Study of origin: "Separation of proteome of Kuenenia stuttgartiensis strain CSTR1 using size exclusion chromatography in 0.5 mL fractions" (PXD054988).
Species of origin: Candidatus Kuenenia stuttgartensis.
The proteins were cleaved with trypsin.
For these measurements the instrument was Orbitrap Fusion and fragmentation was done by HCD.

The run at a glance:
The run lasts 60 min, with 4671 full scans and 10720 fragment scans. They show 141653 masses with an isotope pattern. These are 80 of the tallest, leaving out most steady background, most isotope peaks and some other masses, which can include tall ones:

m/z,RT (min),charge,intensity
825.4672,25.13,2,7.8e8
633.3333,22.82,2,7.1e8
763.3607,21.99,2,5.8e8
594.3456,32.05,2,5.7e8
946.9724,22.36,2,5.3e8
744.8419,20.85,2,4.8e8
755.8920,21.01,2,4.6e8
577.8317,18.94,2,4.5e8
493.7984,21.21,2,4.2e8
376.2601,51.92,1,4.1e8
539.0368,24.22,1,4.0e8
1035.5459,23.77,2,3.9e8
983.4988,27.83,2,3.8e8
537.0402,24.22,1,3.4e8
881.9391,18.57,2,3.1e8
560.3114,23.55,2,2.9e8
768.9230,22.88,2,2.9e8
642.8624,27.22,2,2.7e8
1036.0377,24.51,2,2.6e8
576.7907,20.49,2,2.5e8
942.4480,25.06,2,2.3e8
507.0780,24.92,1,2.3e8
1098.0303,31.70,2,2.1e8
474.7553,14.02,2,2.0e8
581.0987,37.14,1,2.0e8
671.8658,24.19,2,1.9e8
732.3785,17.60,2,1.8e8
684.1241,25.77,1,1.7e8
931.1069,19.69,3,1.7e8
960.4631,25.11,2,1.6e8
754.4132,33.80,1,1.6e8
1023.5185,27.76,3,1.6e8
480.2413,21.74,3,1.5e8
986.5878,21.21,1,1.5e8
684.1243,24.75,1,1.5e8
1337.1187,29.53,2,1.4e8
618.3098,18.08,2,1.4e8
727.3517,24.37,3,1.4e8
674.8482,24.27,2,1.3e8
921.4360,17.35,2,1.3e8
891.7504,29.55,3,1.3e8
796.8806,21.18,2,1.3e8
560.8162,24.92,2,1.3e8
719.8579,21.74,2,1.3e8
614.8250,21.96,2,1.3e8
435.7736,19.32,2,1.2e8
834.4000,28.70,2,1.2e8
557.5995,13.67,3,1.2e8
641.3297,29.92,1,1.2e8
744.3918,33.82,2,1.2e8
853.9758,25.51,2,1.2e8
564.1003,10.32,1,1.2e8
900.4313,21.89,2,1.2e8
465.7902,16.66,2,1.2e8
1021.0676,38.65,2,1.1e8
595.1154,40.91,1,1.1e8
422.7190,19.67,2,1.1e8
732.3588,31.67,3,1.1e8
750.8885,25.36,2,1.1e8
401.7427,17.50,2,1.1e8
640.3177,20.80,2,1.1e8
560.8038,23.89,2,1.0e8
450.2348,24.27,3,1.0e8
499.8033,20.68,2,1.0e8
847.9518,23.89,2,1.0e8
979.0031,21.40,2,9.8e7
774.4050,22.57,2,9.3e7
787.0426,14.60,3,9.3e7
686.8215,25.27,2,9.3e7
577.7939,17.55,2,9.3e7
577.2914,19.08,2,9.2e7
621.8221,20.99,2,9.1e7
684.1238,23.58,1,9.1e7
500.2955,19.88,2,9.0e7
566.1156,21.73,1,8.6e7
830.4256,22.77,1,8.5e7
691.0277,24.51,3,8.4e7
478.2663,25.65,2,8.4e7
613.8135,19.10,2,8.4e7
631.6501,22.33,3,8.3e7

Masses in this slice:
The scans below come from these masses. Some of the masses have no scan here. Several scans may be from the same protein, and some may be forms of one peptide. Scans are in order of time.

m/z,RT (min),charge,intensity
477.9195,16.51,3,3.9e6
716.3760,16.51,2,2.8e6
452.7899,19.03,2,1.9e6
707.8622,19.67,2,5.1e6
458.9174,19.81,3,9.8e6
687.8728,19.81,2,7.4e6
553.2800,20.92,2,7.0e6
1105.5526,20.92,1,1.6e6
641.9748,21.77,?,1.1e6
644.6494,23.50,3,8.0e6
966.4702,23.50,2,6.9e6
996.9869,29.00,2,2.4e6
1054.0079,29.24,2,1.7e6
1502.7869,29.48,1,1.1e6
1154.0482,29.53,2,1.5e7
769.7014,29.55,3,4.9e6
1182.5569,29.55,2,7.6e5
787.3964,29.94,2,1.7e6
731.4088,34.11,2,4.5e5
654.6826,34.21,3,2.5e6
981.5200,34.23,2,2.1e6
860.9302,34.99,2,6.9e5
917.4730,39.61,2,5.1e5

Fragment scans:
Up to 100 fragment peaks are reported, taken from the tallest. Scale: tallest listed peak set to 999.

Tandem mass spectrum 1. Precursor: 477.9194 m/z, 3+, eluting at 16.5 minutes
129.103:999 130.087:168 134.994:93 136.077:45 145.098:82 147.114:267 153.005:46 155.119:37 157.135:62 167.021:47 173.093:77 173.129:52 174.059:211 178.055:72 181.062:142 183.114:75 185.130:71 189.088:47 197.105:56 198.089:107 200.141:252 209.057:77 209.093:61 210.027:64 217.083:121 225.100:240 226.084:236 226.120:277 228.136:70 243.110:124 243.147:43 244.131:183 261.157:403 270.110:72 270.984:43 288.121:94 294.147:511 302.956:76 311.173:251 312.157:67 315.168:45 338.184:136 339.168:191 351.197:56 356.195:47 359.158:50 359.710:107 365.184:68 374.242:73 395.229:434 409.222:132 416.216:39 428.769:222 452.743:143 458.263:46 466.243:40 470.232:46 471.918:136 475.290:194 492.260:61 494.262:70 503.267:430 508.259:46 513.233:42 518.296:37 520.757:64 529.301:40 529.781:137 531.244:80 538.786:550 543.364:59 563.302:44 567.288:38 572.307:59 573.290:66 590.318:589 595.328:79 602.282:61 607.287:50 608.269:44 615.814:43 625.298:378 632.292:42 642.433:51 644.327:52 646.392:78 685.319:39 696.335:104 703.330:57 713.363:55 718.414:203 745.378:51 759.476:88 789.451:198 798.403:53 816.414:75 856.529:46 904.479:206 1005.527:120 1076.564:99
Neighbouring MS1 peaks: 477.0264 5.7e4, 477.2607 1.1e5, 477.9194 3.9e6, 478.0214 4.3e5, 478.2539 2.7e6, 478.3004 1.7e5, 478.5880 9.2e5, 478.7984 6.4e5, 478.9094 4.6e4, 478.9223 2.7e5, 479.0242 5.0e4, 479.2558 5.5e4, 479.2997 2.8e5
Top candidate: QNIATDAKDTINK, secure, 99%
Explained peaks:
129.103,y1-H2O+
130.087,y1-NH3+
145.098,internal AT-CO
147.114,y1+
157.135,internal IA-CO
173.093,internal AT
185.130,internal IA
189.088,internal TD-CO
200.141,internal AK
217.083,internal TD
225.100,b2-H2O+
226.084,b2-NH3+
228.136,internal NI
243.110,b2+
243.147,y2-H2O+
244.131,y2-NH3+
261.157,y2+
270.110,internal ATD-H2O
288.121,internal ATD
315.168,internal DAK
338.184,b3-H2O+
339.168,b3-NH3+
351.197,y6-NH3++
356.195,b3+
359.158,internal ATDA
359.710,y6++
374.242,y3+
395.229,y7++
409.222,b4-H2O+
416.216,internal TDAK
452.743,y8++
458.263,y4-NH3+
470.232,b9-H2O++
471.918,parent-H2O+++
475.290,y4+
494.262,y9-H2O++
503.267,y9++
520.757,b10-H2O++
529.781,y10-H2O++
538.786,y10++
572.307,y5-H2O+
573.290,y5-NH3+
590.318,y5+
595.328,y11++
625.298,b6-H2O+
696.335,b7-H2O+
718.414,y6+
789.451,y7+
904.479,y8+
1005.527,y9+
1076.564,y10+

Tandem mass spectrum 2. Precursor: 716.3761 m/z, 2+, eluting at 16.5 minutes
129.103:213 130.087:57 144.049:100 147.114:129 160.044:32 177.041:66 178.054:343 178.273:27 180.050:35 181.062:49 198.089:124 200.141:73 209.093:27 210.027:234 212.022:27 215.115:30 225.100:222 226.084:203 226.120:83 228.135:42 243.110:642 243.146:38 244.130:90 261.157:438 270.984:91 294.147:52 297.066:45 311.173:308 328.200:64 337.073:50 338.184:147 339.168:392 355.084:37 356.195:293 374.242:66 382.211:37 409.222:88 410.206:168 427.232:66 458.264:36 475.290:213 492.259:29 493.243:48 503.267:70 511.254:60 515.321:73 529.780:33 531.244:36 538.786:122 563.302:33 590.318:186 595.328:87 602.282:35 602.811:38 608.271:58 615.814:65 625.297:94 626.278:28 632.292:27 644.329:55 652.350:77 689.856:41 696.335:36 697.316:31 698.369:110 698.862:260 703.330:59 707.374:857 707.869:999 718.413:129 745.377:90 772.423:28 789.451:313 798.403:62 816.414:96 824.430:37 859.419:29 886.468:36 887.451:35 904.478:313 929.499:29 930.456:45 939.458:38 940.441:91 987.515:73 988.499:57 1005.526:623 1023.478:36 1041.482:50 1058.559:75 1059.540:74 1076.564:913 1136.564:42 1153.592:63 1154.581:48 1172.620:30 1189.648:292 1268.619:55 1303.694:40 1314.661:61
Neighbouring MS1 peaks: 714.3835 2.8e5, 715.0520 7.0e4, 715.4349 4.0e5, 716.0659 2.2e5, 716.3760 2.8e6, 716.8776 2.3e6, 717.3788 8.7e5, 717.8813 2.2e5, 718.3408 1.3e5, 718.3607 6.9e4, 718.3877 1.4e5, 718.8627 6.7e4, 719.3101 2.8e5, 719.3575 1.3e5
The same neutral mass as scan 1, in a different charge state and at about the same time. Recurring here: that scan's y6+, y7+, y8+, y9+, y9++, y10+, y10++ and y11++.
Top candidate: QNIATDAKDTINK, secure, 99%
Explained peaks:
129.103,y1-H2O+
130.087,y1-NH3+
147.114,y1+
200.141,internal AK
215.115,a2+
225.100,b2-H2O+
226.084,b2-NH3+
228.135,internal NI
243.110,b2+
243.146,y2-H2O+
244.130,y2-NH3+
261.157,y2+
328.200,a3+
338.184,b3-H2O+
339.168,b3-NH3+
356.195,b3+
374.242,y3+
409.222,b4-H2O+
410.206,b4-NH3+
427.232,b4+
458.264,y4-NH3+
475.290,y4+
503.267,y9++
511.254,b5-NH3+
529.780,y10-H2O++
538.786,y10++
590.318,y5+
595.328,y11++
625.297,b6-H2O+
626.278,b6-NH3+
652.350,y12++
696.335,b7-H2O+
697.316,b7-NH3+
707.374,parent-H2O++
707.869,parent-NH3++
718.413,y6+
772.423,y7-NH3+
789.451,y7+
824.430,b8-H2O+
886.468,y8-H2O+
887.451,y8-NH3+
904.478,y8+
939.458,b9-H2O+
940.441,b9-NH3+
987.515,y9-H2O+
988.499,y9-NH3+
1005.526,y9+
1041.482,b10-NH3+
1058.559,y10-H2O+
1059.540,y10-NH3+
1076.564,y10+
1153.592,b11-H2O+
1154.581,b11-NH3+
1172.620,y11-NH3+
1189.648,y11+
1268.619,b12-NH3+
1303.694,y12+

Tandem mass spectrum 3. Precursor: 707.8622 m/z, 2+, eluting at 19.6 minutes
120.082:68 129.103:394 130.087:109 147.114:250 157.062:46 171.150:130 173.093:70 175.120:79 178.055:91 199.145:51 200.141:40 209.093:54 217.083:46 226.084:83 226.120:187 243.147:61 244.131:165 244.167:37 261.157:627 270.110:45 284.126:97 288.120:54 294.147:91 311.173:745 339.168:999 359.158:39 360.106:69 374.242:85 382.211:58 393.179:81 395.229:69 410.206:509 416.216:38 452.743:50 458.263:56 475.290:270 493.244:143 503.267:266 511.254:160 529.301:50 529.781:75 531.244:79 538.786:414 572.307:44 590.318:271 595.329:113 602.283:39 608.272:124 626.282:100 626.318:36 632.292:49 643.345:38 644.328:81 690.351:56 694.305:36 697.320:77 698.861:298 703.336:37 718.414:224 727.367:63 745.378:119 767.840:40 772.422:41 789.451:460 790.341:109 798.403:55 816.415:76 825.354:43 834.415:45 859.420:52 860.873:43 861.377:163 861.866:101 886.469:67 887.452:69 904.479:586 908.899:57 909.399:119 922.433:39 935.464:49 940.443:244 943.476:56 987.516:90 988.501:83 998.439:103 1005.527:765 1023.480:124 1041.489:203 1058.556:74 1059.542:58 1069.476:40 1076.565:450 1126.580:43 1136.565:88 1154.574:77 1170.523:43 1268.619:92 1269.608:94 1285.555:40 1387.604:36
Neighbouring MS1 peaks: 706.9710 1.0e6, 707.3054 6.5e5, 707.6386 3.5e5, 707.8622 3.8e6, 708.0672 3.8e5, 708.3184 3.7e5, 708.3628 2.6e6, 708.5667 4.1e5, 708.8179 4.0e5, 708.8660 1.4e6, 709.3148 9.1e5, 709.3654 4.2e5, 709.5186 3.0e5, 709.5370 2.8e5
Against scan 1, the neutral mass is about 17.03 Da lighter. The peaks in common include scan 1's y7++, y8+, y8++, y9+, y9++, y10+, y10++ and y11++. Shifted by that mass: scan 1's b2+ to 226.084, b3+ to 339.168.
Top candidate: [-17.0265]-QNIATDAKDTINK, secure, 99%
Explained peaks:
129.103,y1-H2O+
130.087,y1-NH3+
147.114,y1+
173.093,internal AT
200.141,internal AK
217.083,internal TD
226.084,b2+
243.147,y2-H2O+
244.131,y2-NH3+
261.157,y2+
270.110,internal ATD-H2O
288.120,internal ATD
311.173,a3+
339.168,b3+
359.158,internal ATDA
374.242,y3+
382.211,a4+
393.179,b4-NH3+
395.229,y7++
410.206,b4+
416.216,internal TDAK
452.743,y8++
458.263,y4-NH3+
475.290,y4+
493.244,b5-H2O+
503.267,y9++
511.254,b5+
529.781,y10-H2O++
538.786,y10++
572.307,y5-H2O+
590.318,y5+
595.329,y11++
608.272,b6-H2O+
626.282,b6+
643.345,y12-H2O++
697.320,b7+
698.861,parent-H2O++
718.414,y6+
772.422,y7-NH3+
789.451,y7+
886.469,y8-H2O+
887.452,y8-NH3+
904.479,y8+
922.433,b9-H2O+
940.443,b9+
987.516,y9-H2O+
988.501,y9-NH3+
1005.527,y9+
1023.480,b10-H2O+
1041.489,b10+
1058.556,y10-H2O+
1059.542,y10-NH3+
1076.565,y10+
1126.580,a11+
1136.565,b11-H2O+
1154.574,b11+
1268.619,b12+

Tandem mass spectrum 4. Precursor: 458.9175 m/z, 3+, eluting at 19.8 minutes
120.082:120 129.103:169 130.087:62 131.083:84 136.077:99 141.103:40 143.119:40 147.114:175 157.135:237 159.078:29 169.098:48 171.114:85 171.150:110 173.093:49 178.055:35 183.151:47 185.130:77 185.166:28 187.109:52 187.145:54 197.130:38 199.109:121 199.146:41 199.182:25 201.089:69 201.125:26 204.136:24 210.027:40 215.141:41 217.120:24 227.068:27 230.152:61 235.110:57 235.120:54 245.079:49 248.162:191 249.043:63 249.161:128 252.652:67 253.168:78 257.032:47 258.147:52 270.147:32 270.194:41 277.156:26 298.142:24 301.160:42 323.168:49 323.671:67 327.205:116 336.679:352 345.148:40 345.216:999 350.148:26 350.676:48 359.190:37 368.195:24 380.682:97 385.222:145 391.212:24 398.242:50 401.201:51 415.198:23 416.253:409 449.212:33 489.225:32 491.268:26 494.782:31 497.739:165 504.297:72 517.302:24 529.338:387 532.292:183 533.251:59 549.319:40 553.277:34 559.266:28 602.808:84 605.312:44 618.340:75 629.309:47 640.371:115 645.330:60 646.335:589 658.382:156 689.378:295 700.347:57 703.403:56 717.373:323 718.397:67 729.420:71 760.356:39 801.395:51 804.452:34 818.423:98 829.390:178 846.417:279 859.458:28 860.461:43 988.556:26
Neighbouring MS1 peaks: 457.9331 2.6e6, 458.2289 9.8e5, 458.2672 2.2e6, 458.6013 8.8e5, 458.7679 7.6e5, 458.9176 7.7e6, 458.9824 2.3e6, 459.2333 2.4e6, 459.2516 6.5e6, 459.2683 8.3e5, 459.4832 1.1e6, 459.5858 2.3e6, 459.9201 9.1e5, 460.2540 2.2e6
Top candidate: IRDFNAELAPTK, secure, 99%
Explained peaks:
120.082,F immonium
129.103,y1-H2O+
130.087,y1-NH3+
141.103,internal AP-CO
147.114,y1+
157.135,internal LA-CO
169.098,internal AP
171.114,internal PT-CO
173.093,internal AE-CO
185.130,internal LA
199.109,internal PT
201.089,internal AE
230.152,y2-H2O+
248.162,y2+
253.168,b2-NH3+
270.147,internal APT
270.194,b2+
323.671,b5++
327.205,y3-H2O+
345.216,y3+
350.676,b6-NH3++
359.190,b6++
368.195,b3-NH3+
385.222,b3+
398.242,y4-H2O+
415.198,b7-NH3++
416.253,y4+
504.297,a4+
529.338,y5+
532.292,b4+
533.251,internal RDFN
618.340,a5+
629.309,b5-NH3+
640.371,y6-H2O+
646.335,b5+
658.382,y6+
689.378,a6+
700.347,b6-NH3+
717.373,b6+
729.420,y7+
818.423,a7+
829.390,b7-NH3+
846.417,b7+

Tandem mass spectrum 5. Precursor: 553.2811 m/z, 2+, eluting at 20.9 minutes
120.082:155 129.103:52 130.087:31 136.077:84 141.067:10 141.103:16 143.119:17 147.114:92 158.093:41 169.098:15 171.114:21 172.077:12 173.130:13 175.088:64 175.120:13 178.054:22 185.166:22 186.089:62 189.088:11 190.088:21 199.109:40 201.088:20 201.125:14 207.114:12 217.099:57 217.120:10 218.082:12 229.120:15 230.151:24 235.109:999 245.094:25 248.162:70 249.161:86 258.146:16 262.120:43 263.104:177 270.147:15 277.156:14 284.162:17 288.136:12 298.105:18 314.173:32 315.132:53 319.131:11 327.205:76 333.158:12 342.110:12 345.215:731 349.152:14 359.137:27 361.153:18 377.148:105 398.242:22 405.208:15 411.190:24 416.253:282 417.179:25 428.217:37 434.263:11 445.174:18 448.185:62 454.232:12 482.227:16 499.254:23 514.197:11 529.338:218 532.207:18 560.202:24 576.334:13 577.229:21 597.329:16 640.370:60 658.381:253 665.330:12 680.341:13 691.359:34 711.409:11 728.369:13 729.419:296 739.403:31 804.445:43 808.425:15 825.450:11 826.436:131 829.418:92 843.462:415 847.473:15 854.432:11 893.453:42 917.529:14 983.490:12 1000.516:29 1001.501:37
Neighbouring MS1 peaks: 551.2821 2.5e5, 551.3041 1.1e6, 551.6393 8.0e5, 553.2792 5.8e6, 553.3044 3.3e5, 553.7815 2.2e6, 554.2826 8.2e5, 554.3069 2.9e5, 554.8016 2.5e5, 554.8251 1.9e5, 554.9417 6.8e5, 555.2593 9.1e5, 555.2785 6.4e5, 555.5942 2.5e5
Relative to scan 4, the neutral mass is about 269.18 Da lighter. Shared peaks include scan 4's y1+, y2+, y3+, y4+, y5+, y6+ and y7+. Moved by the same mass: that scan's b4+ to 263.104 (b2+ here), b5+ to 377.148 (b3+ here), b6+ to 448.185 (b4+ here), b7+ to 577.229 (b5+ here).
Top candidate: DFNAELAPTK, secure, 99%
Explained peaks:
120.082,F immonium
129.103,y1-H2O+
130.087,y1-NH3+
141.103,internal AP-CO
147.114,y1+
158.093,internal NA-CO
169.098,internal AP
171.114,internal PT-CO
186.089,internal NA
199.109,internal PT
201.088,internal AE
230.151,y2-H2O+
235.109,a2+
245.094,b2-H2O+
248.162,y2+
262.120,internal FN
263.104,b2+
270.147,internal APT
314.173,internal AEL
315.132,internal NAE
327.205,y3-H2O+
333.158,internal FNA
345.215,y3+
349.152,a3+
359.137,b3-H2O+
377.148,b3+
398.242,y4-H2O+
416.253,y4+
428.217,internal NAEL
448.185,b4+
529.338,y5+
560.202,b5-NH3+
577.229,b5+
640.370,y6-H2O+
658.381,y6+
711.409,y7-H2O+
729.419,y7+
825.450,y8-H2O+
826.436,y8-NH3+
843.462,y8+

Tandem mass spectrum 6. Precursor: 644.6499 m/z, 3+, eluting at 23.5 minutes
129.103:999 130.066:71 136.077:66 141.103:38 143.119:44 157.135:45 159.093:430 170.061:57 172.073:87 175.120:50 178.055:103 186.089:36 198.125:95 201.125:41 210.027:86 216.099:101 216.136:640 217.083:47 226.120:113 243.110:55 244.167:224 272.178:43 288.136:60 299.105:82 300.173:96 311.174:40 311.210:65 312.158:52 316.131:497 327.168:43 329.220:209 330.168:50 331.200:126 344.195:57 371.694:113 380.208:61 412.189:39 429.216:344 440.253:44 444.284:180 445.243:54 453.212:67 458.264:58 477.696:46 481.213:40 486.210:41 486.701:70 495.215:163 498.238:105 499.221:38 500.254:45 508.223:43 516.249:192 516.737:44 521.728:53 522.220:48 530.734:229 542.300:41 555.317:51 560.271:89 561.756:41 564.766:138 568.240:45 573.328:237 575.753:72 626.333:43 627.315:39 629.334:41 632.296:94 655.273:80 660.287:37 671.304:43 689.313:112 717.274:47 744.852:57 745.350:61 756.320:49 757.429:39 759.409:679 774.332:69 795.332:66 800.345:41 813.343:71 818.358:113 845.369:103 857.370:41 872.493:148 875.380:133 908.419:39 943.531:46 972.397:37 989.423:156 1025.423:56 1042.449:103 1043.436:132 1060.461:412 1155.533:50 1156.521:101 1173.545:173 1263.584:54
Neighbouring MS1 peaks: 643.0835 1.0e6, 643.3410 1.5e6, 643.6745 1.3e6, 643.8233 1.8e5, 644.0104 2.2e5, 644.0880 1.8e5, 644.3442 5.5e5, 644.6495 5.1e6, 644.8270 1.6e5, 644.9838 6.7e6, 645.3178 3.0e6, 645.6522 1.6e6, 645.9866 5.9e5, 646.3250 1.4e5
Top candidate: TNKTDEEGNAIWELSKP, secure, 99%
Explained peaks:
159.093,W immonium
172.073,internal GN
186.089,internal NA
198.125,internal SK-H2O
201.125,internal LS
216.099,b2+
216.136,internal SK
217.083,internal TD
243.110,internal GNA
244.167,y2+
272.178,internal IW-CO
288.136,internal WE-CO
300.173,internal IW
311.210,internal LSK-H2O
312.158,internal ELS-H2O
316.131,internal WE
327.168,b3-NH3+
329.220,internal LSK
330.168,internal ELS
331.200,y3+
344.195,b3+
371.694,y6-NH3++
380.208,y6++
429.216,internal IWE
444.284,y4+
445.243,b4+
458.264,internal ELSK
486.210,b9-H2O++
486.701,b9-NH3++
495.215,b9++
500.254,internal AIWE
516.249,internal WELS
521.728,b10-H2O++
522.220,b10-NH3++
530.734,b10++
542.300,internal IWEL
555.317,y5-H2O+
560.271,b5+
573.328,y5+
671.304,b6-H2O+
689.313,b6+
759.409,y6+
800.345,b7-H2O+
818.358,b7+
857.370,b8-H2O+
872.493,y7+
875.380,b8+
943.531,y8+
972.397,b9-NH3+
989.423,b9+
1042.449,b10-H2O+
1043.436,b10-NH3+
1060.461,b10+
1155.533,b11-H2O+
1156.521,b11-NH3+
1173.545,b11+

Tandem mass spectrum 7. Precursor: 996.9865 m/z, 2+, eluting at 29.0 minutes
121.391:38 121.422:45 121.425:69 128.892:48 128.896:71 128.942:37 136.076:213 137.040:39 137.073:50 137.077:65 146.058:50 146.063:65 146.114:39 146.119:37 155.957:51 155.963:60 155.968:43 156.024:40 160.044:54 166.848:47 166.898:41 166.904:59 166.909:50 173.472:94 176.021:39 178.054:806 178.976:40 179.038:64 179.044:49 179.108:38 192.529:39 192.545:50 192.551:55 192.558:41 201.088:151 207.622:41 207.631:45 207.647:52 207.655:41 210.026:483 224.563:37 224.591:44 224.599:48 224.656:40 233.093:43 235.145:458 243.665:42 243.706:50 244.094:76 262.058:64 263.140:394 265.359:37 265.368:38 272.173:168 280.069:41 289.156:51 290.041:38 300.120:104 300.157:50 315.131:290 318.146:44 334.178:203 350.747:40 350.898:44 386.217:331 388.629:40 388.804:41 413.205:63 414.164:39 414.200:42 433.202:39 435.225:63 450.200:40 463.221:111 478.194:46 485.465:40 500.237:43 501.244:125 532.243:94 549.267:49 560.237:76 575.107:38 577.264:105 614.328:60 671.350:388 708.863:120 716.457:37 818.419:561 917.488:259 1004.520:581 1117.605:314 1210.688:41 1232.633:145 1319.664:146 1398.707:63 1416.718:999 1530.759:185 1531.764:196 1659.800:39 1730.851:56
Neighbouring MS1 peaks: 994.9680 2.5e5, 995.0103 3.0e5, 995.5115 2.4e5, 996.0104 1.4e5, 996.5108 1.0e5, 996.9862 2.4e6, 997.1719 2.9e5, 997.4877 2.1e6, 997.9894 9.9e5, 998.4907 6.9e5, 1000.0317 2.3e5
Top candidate: YVAENPSDLSVFGLDNPR, secure, 99%
Explained peaks:
136.076,Y immonium
201.088,internal AE
235.145,a2+
244.094,internal EN
263.140,b2+
272.173,y2+
300.120,internal PSD
300.157,internal VAE
315.131,internal AEN
334.178,b3+
386.217,y3+
413.205,internal PSDL
414.164,internal NPSD
414.200,internal VAEN
435.225,a4+
463.221,b4+
500.237,internal PSDLS
501.244,y4+
549.267,a5+
560.237,b5-NH3+
577.264,b5+
614.328,y5+
671.350,y6+
708.863,y13++
818.419,y7+
917.488,y8+
1004.520,y9+
1117.605,y10+
1232.633,y11+
1319.664,y12+
1398.707,y13-H2O+
1416.718,y13+
1530.759,y14+
1531.764,y14+ 13C
1659.800,y15+
1730.851,y16+

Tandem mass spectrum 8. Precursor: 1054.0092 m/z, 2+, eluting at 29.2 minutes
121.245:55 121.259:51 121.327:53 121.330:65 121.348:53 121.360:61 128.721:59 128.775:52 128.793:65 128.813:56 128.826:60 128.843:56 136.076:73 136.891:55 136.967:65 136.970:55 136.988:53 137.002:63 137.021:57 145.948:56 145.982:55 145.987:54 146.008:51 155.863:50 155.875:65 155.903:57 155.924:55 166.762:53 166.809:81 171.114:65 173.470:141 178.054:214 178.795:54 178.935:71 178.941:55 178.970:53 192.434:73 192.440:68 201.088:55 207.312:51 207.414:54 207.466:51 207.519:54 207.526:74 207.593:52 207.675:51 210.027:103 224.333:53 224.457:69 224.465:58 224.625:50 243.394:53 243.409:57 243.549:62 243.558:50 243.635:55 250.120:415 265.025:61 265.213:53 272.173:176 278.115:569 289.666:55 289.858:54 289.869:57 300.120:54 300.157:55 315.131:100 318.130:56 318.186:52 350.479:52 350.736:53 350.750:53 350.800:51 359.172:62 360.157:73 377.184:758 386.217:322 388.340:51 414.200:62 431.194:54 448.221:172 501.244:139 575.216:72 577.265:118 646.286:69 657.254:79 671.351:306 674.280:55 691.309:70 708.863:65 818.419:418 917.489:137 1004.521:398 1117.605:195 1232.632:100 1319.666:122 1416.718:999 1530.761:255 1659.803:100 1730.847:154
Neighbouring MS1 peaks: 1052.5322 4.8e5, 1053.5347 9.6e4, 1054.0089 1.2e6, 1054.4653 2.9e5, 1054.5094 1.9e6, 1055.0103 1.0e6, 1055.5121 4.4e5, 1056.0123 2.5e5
Compared with scan 7, the neutral mass is about 114.05 Da heavier. The peaks in common include that scan's y10+, y11+, y12+, y13+, y13++, y14+, y15+ and y16+. Moved by the same mass: that scan's b2+ to 377.184 (b3+ here), b3+ to 448.221 (b4+ here), b4+ to 577.265 (b5+ here), b5+ to 691.309 (b6+ here).
Top candidate: NYVAENPSDLSVFGLDNPR, secure, 99%
Explained peaks:
136.076,Y immonium
171.114,internal VA
201.088,internal AE
250.120,a2+
272.173,y2+
278.115,b2+
300.120,internal PSD
300.157,internal VAE
315.131,internal AEN
359.172,b3-H2O+
360.157,b3-NH3+
377.184,b3+
386.217,y3+
414.200,internal VAEN
431.194,b4-NH3+
448.221,b4+
501.244,y4+
577.265,b5+
671.351,y6+
674.280,b6-NH3+
691.309,b6+
708.863,y13++
818.419,y7+
917.489,y8+
1004.521,y9+
1117.605,y10+
1232.632,y11+
1319.666,y12+
1416.718,y13+
1530.761,y14+
1659.803,y15+
1730.847,y16+

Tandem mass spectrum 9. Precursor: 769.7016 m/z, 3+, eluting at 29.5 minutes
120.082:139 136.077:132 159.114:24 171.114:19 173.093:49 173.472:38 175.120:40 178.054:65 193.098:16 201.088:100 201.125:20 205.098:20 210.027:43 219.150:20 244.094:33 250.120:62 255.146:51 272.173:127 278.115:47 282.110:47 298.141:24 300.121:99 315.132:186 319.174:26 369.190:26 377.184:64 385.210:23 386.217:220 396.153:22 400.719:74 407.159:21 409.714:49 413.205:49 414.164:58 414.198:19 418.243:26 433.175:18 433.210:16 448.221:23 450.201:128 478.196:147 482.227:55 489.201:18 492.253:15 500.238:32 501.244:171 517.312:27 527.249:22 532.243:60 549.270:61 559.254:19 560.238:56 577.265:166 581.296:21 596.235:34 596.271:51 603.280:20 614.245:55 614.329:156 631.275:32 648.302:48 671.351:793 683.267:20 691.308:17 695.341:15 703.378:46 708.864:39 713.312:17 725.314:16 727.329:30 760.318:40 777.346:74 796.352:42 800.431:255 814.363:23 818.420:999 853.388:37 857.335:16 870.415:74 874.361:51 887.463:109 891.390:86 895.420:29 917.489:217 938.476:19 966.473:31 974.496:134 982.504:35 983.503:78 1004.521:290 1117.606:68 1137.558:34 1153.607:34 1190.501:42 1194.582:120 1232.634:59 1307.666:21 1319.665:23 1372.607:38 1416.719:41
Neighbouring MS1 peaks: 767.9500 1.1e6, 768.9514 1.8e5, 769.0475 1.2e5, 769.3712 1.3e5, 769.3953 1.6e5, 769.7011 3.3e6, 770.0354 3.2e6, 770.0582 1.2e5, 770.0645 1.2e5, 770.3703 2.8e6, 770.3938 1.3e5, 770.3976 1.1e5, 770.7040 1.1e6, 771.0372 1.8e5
Relative to scan 8, the neutral mass is about 200.08 Da heavier. Recurring here: scan 8's y7+, y8+, y9+, y10+, y11+, y12+, y13+ and y13++. Moved by the same mass: scan 8's b2+ to 478.196 (b4+ here), b3+ to 577.265 (b5+ here), b4+ to 648.302 (b6+ here), b5+ to 777.346 (b7+ here), b6+ to 891.390 (b8+ here).
Top candidate: AENYVAENPSDLSVFGLDNPR, secure, 99%
Explained peaks:
120.082,F immonium
136.077,Y immonium
171.114,internal VA
173.093,a2+
175.120,y1+
201.088,b2+
201.125,internal LS
205.098,internal FG
244.094,internal EN
250.120,internal NY-CO
255.146,y2-NH3+
272.173,y2+
278.115,internal NY
282.110,internal PSD-H2O
300.121,internal PSD
315.132,b3+
369.190,y3-NH3+
377.184,internal NYV
386.217,y3+
407.159,internal ENY
409.714,y7++
413.205,internal PSDL
414.164,internal NPSD
414.198,internal VAEN
433.210,internal FGLD
448.221,internal NYVA
450.201,a4+
478.196,b4+
500.238,internal PSDLS
501.244,y4+
549.270,a5+
559.254,b5-H2O+
560.238,b5-NH3+
577.265,b5+
614.329,y5+
631.275,b6-NH3+
648.302,b6+
671.351,y6+
708.864,y13++
760.318,b7-NH3+
777.346,b7+
818.420,y7+
874.361,b8-NH3+
891.390,b8+
917.489,y8+
1004.521,y9+
1117.606,y10+
1190.501,b11+
1232.634,y11+
1319.665,y12+
1372.607,b13-H2O+
1416.719,y13+

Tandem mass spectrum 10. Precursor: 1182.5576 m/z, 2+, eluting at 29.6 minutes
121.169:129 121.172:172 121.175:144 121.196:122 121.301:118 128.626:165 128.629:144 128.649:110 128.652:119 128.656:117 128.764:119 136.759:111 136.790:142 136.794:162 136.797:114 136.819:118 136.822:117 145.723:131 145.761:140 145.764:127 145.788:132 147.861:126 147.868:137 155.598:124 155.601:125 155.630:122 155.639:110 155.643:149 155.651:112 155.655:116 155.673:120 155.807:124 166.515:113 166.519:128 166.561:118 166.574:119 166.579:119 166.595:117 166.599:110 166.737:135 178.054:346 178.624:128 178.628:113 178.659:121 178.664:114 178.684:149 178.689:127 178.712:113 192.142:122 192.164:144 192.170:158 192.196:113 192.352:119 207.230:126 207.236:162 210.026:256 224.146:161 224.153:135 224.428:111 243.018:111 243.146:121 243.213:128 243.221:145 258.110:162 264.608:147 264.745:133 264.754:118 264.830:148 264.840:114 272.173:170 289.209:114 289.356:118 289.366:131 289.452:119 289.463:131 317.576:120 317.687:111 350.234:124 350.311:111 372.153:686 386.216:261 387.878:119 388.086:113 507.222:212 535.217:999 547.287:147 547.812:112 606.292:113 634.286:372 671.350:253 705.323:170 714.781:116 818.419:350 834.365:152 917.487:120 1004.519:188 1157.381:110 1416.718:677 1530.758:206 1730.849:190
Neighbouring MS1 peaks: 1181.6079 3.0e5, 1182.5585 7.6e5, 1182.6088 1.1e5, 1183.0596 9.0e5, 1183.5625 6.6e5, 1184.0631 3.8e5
Relative to scan 9, this peptide measures about 57.02 Da heavier. The peaks in common include that scan's y2+, y3+, y6+, y7+, y8+, y9+ and y13+. Shifted by that mass: that scan's b2+ to 258.110, b3+ to 372.153, b4+ to 535.217, b5+ to 634.286, b6+ to 705.323.
Top candidate: [+57.0215]-AENYVAENPSDLSVFGLDNPR, favoured, 75%
Explained peaks:
258.110,b2+
272.173,y2+
372.153,b3+
386.216,y3+
507.222,a4+
535.217,b4+
606.292,a5+
634.286,b5+
671.350,y6+
705.323,b6+
818.419,y7+
834.365,b7+
917.487,y8+
1004.519,y9+
1416.718,y13+
1530.758,y14+
1730.849,y16+

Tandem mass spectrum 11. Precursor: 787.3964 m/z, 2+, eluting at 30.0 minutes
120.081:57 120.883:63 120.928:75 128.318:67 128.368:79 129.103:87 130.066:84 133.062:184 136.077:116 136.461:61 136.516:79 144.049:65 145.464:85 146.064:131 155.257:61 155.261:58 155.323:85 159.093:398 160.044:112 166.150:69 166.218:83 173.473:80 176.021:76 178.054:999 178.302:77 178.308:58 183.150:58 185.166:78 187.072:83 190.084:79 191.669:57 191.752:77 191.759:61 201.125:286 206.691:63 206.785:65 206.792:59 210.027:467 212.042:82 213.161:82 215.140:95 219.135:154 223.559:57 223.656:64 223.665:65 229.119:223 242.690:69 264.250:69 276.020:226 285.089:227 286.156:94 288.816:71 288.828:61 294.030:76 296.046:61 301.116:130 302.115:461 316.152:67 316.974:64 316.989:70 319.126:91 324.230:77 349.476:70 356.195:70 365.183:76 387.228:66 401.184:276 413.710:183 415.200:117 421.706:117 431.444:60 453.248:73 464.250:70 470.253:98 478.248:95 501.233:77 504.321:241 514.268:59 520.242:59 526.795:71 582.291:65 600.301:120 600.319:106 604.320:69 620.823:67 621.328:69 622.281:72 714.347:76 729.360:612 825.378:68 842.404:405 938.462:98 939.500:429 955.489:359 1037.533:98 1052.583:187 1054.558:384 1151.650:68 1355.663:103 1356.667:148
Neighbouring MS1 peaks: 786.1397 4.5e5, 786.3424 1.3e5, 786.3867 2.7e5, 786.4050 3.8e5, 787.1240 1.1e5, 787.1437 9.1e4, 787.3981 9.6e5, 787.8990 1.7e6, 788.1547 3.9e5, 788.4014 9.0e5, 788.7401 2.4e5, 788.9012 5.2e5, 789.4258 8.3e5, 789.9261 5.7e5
Top candidate: ADADKVNQIVWDLS, secure, 99%
Explained peaks:
159.093,W immonium
187.072,b2+
201.125,y2-H2O+
219.135,y2+
316.152,y3-H2O+
356.195,internal NQI
401.184,internal VWD
415.200,internal WDL
421.706,b8++
478.248,b9++
501.233,b5+
514.268,internal IVWD
520.242,y4+
582.291,b6-H2O+
600.301,b6+
620.823,b11++
621.328,b11++ 13C
714.347,b7+
825.378,b8-NH3+
842.404,b8+
938.462,b9-NH3+
955.489,b9+
1037.533,b10-NH3+
1054.558,b10+
1355.663,b12+
1356.667,b12+ 13C

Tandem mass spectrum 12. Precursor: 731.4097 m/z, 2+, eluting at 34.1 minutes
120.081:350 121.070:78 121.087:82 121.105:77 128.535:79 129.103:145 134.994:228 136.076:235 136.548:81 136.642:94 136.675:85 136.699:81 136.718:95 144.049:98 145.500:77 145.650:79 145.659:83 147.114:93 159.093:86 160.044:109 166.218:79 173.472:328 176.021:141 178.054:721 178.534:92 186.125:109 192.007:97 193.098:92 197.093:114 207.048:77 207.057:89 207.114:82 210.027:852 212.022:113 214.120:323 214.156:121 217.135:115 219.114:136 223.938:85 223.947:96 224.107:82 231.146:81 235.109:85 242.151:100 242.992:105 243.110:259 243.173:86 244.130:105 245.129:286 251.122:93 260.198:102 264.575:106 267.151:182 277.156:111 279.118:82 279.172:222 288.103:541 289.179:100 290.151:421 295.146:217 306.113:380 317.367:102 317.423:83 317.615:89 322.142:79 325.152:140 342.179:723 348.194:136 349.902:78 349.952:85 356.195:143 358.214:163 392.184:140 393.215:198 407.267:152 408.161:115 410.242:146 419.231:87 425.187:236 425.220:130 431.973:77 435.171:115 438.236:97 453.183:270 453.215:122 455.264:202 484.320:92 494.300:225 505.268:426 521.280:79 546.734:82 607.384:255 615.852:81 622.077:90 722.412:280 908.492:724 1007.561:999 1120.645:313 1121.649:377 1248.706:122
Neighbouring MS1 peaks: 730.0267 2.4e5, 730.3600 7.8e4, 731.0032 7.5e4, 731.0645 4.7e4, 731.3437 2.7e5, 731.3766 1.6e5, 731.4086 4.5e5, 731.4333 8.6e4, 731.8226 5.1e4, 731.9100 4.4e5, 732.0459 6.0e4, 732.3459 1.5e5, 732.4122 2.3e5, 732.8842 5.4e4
Top candidate: VNQIVWDLSFLK, secure, 99%
Explained peaks:
120.081,F immonium
129.103,y1-H2O+
147.114,y1+
159.093,W immonium
186.125,a2+
197.093,b2-NH3+
214.120,b2+
243.173,y2-NH3+
260.198,y2+
325.152,b3-NH3+
342.179,b3+
348.194,internal LSF
356.195,internal NQI
407.267,y3+
438.236,b4-NH3+
455.264,b4+
494.300,y4+
607.384,y5+
615.852,y10-H2O++
722.412,y6+
908.492,y7+
1007.561,y8+
1120.645,y9+
1121.649,y9+ 13C
1248.706,y10+

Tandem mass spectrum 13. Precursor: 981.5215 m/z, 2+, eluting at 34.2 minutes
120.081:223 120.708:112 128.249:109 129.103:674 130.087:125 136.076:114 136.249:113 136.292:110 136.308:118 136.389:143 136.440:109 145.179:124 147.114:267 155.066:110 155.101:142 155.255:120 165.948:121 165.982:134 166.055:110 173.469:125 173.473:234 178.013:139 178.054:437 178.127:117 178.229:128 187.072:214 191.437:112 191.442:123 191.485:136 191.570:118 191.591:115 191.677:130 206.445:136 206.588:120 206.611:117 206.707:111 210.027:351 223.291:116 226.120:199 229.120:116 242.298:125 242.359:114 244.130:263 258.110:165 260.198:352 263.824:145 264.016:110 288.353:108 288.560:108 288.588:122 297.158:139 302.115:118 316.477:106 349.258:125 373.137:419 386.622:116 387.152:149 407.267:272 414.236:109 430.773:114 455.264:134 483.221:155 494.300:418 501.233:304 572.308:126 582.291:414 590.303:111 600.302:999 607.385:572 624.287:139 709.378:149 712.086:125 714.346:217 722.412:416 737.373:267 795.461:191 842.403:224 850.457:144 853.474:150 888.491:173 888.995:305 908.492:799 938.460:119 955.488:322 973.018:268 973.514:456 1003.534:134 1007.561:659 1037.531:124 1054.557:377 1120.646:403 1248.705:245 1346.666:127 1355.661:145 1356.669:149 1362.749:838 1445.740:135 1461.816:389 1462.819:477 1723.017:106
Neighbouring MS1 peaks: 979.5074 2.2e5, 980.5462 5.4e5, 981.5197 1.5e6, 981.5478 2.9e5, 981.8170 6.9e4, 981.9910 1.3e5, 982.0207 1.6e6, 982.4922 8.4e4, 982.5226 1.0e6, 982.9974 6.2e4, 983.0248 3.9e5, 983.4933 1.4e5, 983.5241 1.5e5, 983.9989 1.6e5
Compared with scan 11, this peptide measures about 388.25 Da heavier. Recurring here: scan 11's b2+, b5+, b6+, b7+, b8+, b9+, b10+ and b12+. Shifted by that mass: scan 11's y2+ to 607.385 (y5+ here), y4+ to 908.492 (y7+ here).
Top candidate: ADADKVNQIVWDLSFLK, secure, 99%
Explained peaks:
120.081,F immonium
129.103,y1-H2O+
130.087,y1-NH3+
147.114,y1+
187.072,b2+
229.120,internal DL
244.130,internal DK
258.110,b3+
260.198,y2+
302.115,internal WD
373.137,b4+
407.267,y3+
414.236,internal ADKV
455.264,internal VNQI
483.221,b5-H2O+
494.300,y4+
501.233,b5+
572.308,a6+
582.291,b6-H2O+
600.302,b6+
607.385,y5+
714.346,b7+
722.412,y6+
795.461,y13++
842.403,b8+
888.491,y15++
888.995,y15++ 13C
908.492,y7+
938.460,b9-NH3+
955.488,b9+
973.018,parent-NH3++
973.514,parent-NH3++ 13C
1007.561,y8+
1037.531,b10-NH3+
1054.557,b10+
1120.646,y9+
1248.705,y10+
1355.661,b12+
1356.669,b12+ 13C
1362.749,y11+
1461.816,y12+
1462.819,y12+ 13C

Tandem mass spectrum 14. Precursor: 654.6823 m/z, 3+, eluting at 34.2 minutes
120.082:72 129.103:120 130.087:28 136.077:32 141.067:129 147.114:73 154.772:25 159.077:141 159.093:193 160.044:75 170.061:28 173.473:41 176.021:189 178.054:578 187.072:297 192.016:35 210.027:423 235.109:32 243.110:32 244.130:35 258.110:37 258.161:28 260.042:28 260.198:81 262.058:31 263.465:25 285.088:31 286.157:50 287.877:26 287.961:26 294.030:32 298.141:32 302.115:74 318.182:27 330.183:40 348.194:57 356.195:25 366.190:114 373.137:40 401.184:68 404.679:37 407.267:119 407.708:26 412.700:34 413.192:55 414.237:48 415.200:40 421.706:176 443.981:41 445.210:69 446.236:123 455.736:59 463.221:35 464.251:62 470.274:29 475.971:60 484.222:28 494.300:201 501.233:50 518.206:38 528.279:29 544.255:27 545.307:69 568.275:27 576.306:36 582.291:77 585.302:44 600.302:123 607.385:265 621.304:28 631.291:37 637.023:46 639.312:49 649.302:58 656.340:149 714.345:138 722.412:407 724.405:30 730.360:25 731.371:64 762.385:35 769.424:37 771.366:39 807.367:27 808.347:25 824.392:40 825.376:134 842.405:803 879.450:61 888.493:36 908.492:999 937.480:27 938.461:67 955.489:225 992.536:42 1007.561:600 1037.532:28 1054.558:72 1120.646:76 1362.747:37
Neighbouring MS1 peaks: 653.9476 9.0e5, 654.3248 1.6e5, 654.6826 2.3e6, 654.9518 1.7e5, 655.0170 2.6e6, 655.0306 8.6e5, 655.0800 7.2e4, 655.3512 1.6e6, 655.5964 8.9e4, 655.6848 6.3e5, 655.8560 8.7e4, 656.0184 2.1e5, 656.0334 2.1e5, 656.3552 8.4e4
Same neutral mass as scan 13, at another charge and at about the same time. Recurring here: that scan's y4+, y5+, y6+, y7+, y8+, y9+, y11+ and y15++.
Top candidate: ADADKVNQIVWDLSFLK, secure, 99%
Explained peaks:
120.082,F immonium
129.103,y1-H2O+
130.087,y1-NH3+
147.114,y1+
159.077,a2+
159.093,W immonium
187.072,b2+
235.109,internal SF
243.110,internal NQ
244.130,internal DK
258.110,b3+
258.161,internal VW-CO
260.198,y2+
286.157,internal VW
302.115,internal WD
330.183,internal LSF-H2O
348.194,internal LSF
356.195,internal NQI
373.137,b4+
401.184,internal VWD
407.267,y3+
412.700,b8-H2O++
413.192,b8-NH3++
414.237,internal ADKV
415.200,internal WDL
421.706,b8++
446.236,y7-NH3++
463.221,internal DLSF
470.274,internal KVNQ
494.300,y4+
501.233,b5+
582.291,b6-H2O+
600.302,b6+
607.385,y5+
714.345,b7+
722.412,y6+
824.392,b8-H2O+
825.376,b8-NH3+
842.405,b8+
888.493,y15++
908.492,y7+
937.480,b9-H2O+
938.461,b9-NH3+
955.489,b9+
1007.561,y8+
1037.532,b10-NH3+
1054.558,b10+
1120.646,y9+
1362.747,y11+

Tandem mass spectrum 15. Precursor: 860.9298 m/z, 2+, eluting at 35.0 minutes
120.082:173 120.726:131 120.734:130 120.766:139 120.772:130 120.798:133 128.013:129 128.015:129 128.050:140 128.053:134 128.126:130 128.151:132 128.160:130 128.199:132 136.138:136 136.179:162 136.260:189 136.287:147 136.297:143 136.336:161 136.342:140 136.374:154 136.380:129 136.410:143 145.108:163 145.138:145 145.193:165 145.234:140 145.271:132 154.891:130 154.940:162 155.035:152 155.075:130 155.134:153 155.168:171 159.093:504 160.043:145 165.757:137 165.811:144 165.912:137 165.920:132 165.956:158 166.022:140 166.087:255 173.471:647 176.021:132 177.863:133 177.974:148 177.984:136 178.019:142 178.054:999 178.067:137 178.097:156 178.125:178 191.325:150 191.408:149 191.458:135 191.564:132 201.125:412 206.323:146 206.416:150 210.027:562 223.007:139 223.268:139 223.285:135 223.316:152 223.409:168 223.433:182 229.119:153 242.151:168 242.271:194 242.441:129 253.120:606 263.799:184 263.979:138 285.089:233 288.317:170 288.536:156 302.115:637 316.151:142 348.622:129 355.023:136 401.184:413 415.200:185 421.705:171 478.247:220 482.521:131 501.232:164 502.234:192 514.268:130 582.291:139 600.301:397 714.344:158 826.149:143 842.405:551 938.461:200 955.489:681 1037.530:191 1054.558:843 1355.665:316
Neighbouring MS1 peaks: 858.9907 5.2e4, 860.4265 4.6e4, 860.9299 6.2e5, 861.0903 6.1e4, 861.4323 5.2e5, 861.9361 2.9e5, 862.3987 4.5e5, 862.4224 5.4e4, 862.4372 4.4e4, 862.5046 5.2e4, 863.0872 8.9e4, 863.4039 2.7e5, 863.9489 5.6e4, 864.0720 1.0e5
Compared with scan 11, the neutral mass is about 147.07 Da heavier. Shared peaks include scan 11's b6+, b7+, b8+, b8++, b9+, b9++, b10+ and b12+.
Top candidate: ADADKVNQIVWDLSF, secure, 99%
Explained peaks:
120.082,F immonium
159.093,W immonium
166.087,y1+
253.120,y2+
316.151,internal DLS
401.184,internal VWD
415.200,internal WDL
421.705,b8++
478.247,b9++
501.232,b5+
502.234,internal WDLS
514.268,internal IVWD
582.291,b6-H2O+
600.301,b6+
714.344,b7+
842.405,b8+
938.461,b9-NH3+
955.489,b9+
1037.530,b10-NH3+
1054.558,b10+
1355.665,b12+

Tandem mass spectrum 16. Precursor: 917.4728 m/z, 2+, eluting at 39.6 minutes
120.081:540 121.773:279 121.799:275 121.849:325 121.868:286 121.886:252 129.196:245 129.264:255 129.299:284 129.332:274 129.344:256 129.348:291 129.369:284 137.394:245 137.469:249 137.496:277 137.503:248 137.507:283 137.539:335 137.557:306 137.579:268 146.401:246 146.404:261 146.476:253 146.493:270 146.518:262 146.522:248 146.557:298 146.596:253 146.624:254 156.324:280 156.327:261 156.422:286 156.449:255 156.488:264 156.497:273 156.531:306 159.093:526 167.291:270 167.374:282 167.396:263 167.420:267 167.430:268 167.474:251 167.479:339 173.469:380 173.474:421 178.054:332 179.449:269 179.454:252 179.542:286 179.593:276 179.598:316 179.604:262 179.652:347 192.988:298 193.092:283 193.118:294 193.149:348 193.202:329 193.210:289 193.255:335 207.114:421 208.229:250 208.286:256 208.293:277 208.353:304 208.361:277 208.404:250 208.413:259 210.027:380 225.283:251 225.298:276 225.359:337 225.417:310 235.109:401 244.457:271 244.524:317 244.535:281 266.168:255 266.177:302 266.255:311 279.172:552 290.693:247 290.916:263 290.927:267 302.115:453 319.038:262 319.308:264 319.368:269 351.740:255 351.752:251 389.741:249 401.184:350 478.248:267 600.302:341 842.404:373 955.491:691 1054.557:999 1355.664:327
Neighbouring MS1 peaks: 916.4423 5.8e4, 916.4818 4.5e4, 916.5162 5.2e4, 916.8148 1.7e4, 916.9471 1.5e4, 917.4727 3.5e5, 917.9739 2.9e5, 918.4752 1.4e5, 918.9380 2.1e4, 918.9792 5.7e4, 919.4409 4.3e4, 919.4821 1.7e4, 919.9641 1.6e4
Relative to scan 15, the neutral mass is about 113.09 Da heavier. Recurring here: scan 15's b6+, b8+, b9+, b9++, b10+ and b12+. Moved by the same mass: scan 15's y1+ to 279.172 (y2+ here).
Top candidate: ADADKVNQIVWDLSFL, favoured, 75%
Explained peaks:
120.081,F immonium
159.093,W immonium
279.172,y2+
478.248,b9++
600.302,b6+
842.404,b8+
955.491,b9+
1054.557,b10+
1355.664,b12+

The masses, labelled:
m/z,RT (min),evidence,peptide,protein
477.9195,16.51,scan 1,QNIATDAKDTINK,DUF4340 domain-containing protein (Q1Q2S8)
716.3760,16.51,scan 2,QNIATDAKDTINK,DUF4340 domain-containing protein (Q1Q2S8)
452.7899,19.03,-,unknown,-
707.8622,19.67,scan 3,[-17.0265]-QNIATDAKDTINK,DUF4340 domain-containing protein (Q1Q2S8)
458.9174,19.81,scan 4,IRDFNAELAPTK,DUF4340 domain-containing protein (Q1Q2S8)
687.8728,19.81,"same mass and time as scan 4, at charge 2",IRDFNAELAPTK,DUF4340 domain-containing protein (Q1Q2S8)
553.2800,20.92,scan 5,DFNAELAPTK,DUF4340 domain-containing protein (Q1Q2S8)
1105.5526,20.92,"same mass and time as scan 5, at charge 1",DFNAELAPTK,DUF4340 domain-containing protein (Q1Q2S8)
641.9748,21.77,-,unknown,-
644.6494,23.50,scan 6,TNKTDEEGNAIWELSKP,DUF4340 domain-containing protein (Q1Q2S8)
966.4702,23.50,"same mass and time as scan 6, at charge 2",TNKTDEEGNAIWELSKP,DUF4340 domain-containing protein (Q1Q2S8)
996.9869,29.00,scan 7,YVAENPSDLSVFGLDNPR,DUF4340 domain-containing protein (Q1Q2S8)
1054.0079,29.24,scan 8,NYVAENPSDLSVFGLDNPR,DUF4340 domain-containing protein (Q1Q2S8)
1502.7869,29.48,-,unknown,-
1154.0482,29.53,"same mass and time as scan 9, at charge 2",AENYVAENPSDLSVFGLDNPR,DUF4340 domain-containing protein (Q1Q2S8)
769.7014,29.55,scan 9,AENYVAENPSDLSVFGLDNPR,DUF4340 domain-containing protein (Q1Q2S8)
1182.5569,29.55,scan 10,[+57.0215]-AENYVAENPSDLSVFGLDNPR (uncertain),"DUF4340 domain-containing protein (Q1Q2S8), if the peptide is right"
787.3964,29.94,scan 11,ADADKVNQIVWDLS,DUF4340 domain-containing protein (Q1Q2S8)
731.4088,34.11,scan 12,VNQIVWDLSFLK,DUF4340 domain-containing protein (Q1Q2S8)
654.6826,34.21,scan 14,ADADKVNQIVWDLSFLK,DUF4340 domain-containing protein (Q1Q2S8)
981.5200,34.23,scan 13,ADADKVNQIVWDLSFLK,DUF4340 domain-containing protein (Q1Q2S8)
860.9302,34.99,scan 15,ADADKVNQIVWDLSF,DUF4340 domain-containing protein (Q1Q2S8)
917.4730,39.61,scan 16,ADADKVNQIVWDLSFL (uncertain),"DUF4340 domain-containing protein (Q1Q2S8), if the peptide is right"

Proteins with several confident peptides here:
- Scans 1, 2, 3, 4, 5, 6, 7, 8, 9, 11, 12, 13, 14 and 15: 11 peptides of DUF4340 domain-containing protein (KsCSTR_20450, Q1Q2S8, Kuenenia stuttgartiensis). These scans cover residues 495-511, 516-553, 571-583 and 622-633 of its 809 residues. Scans 10 and 16 may belong here too.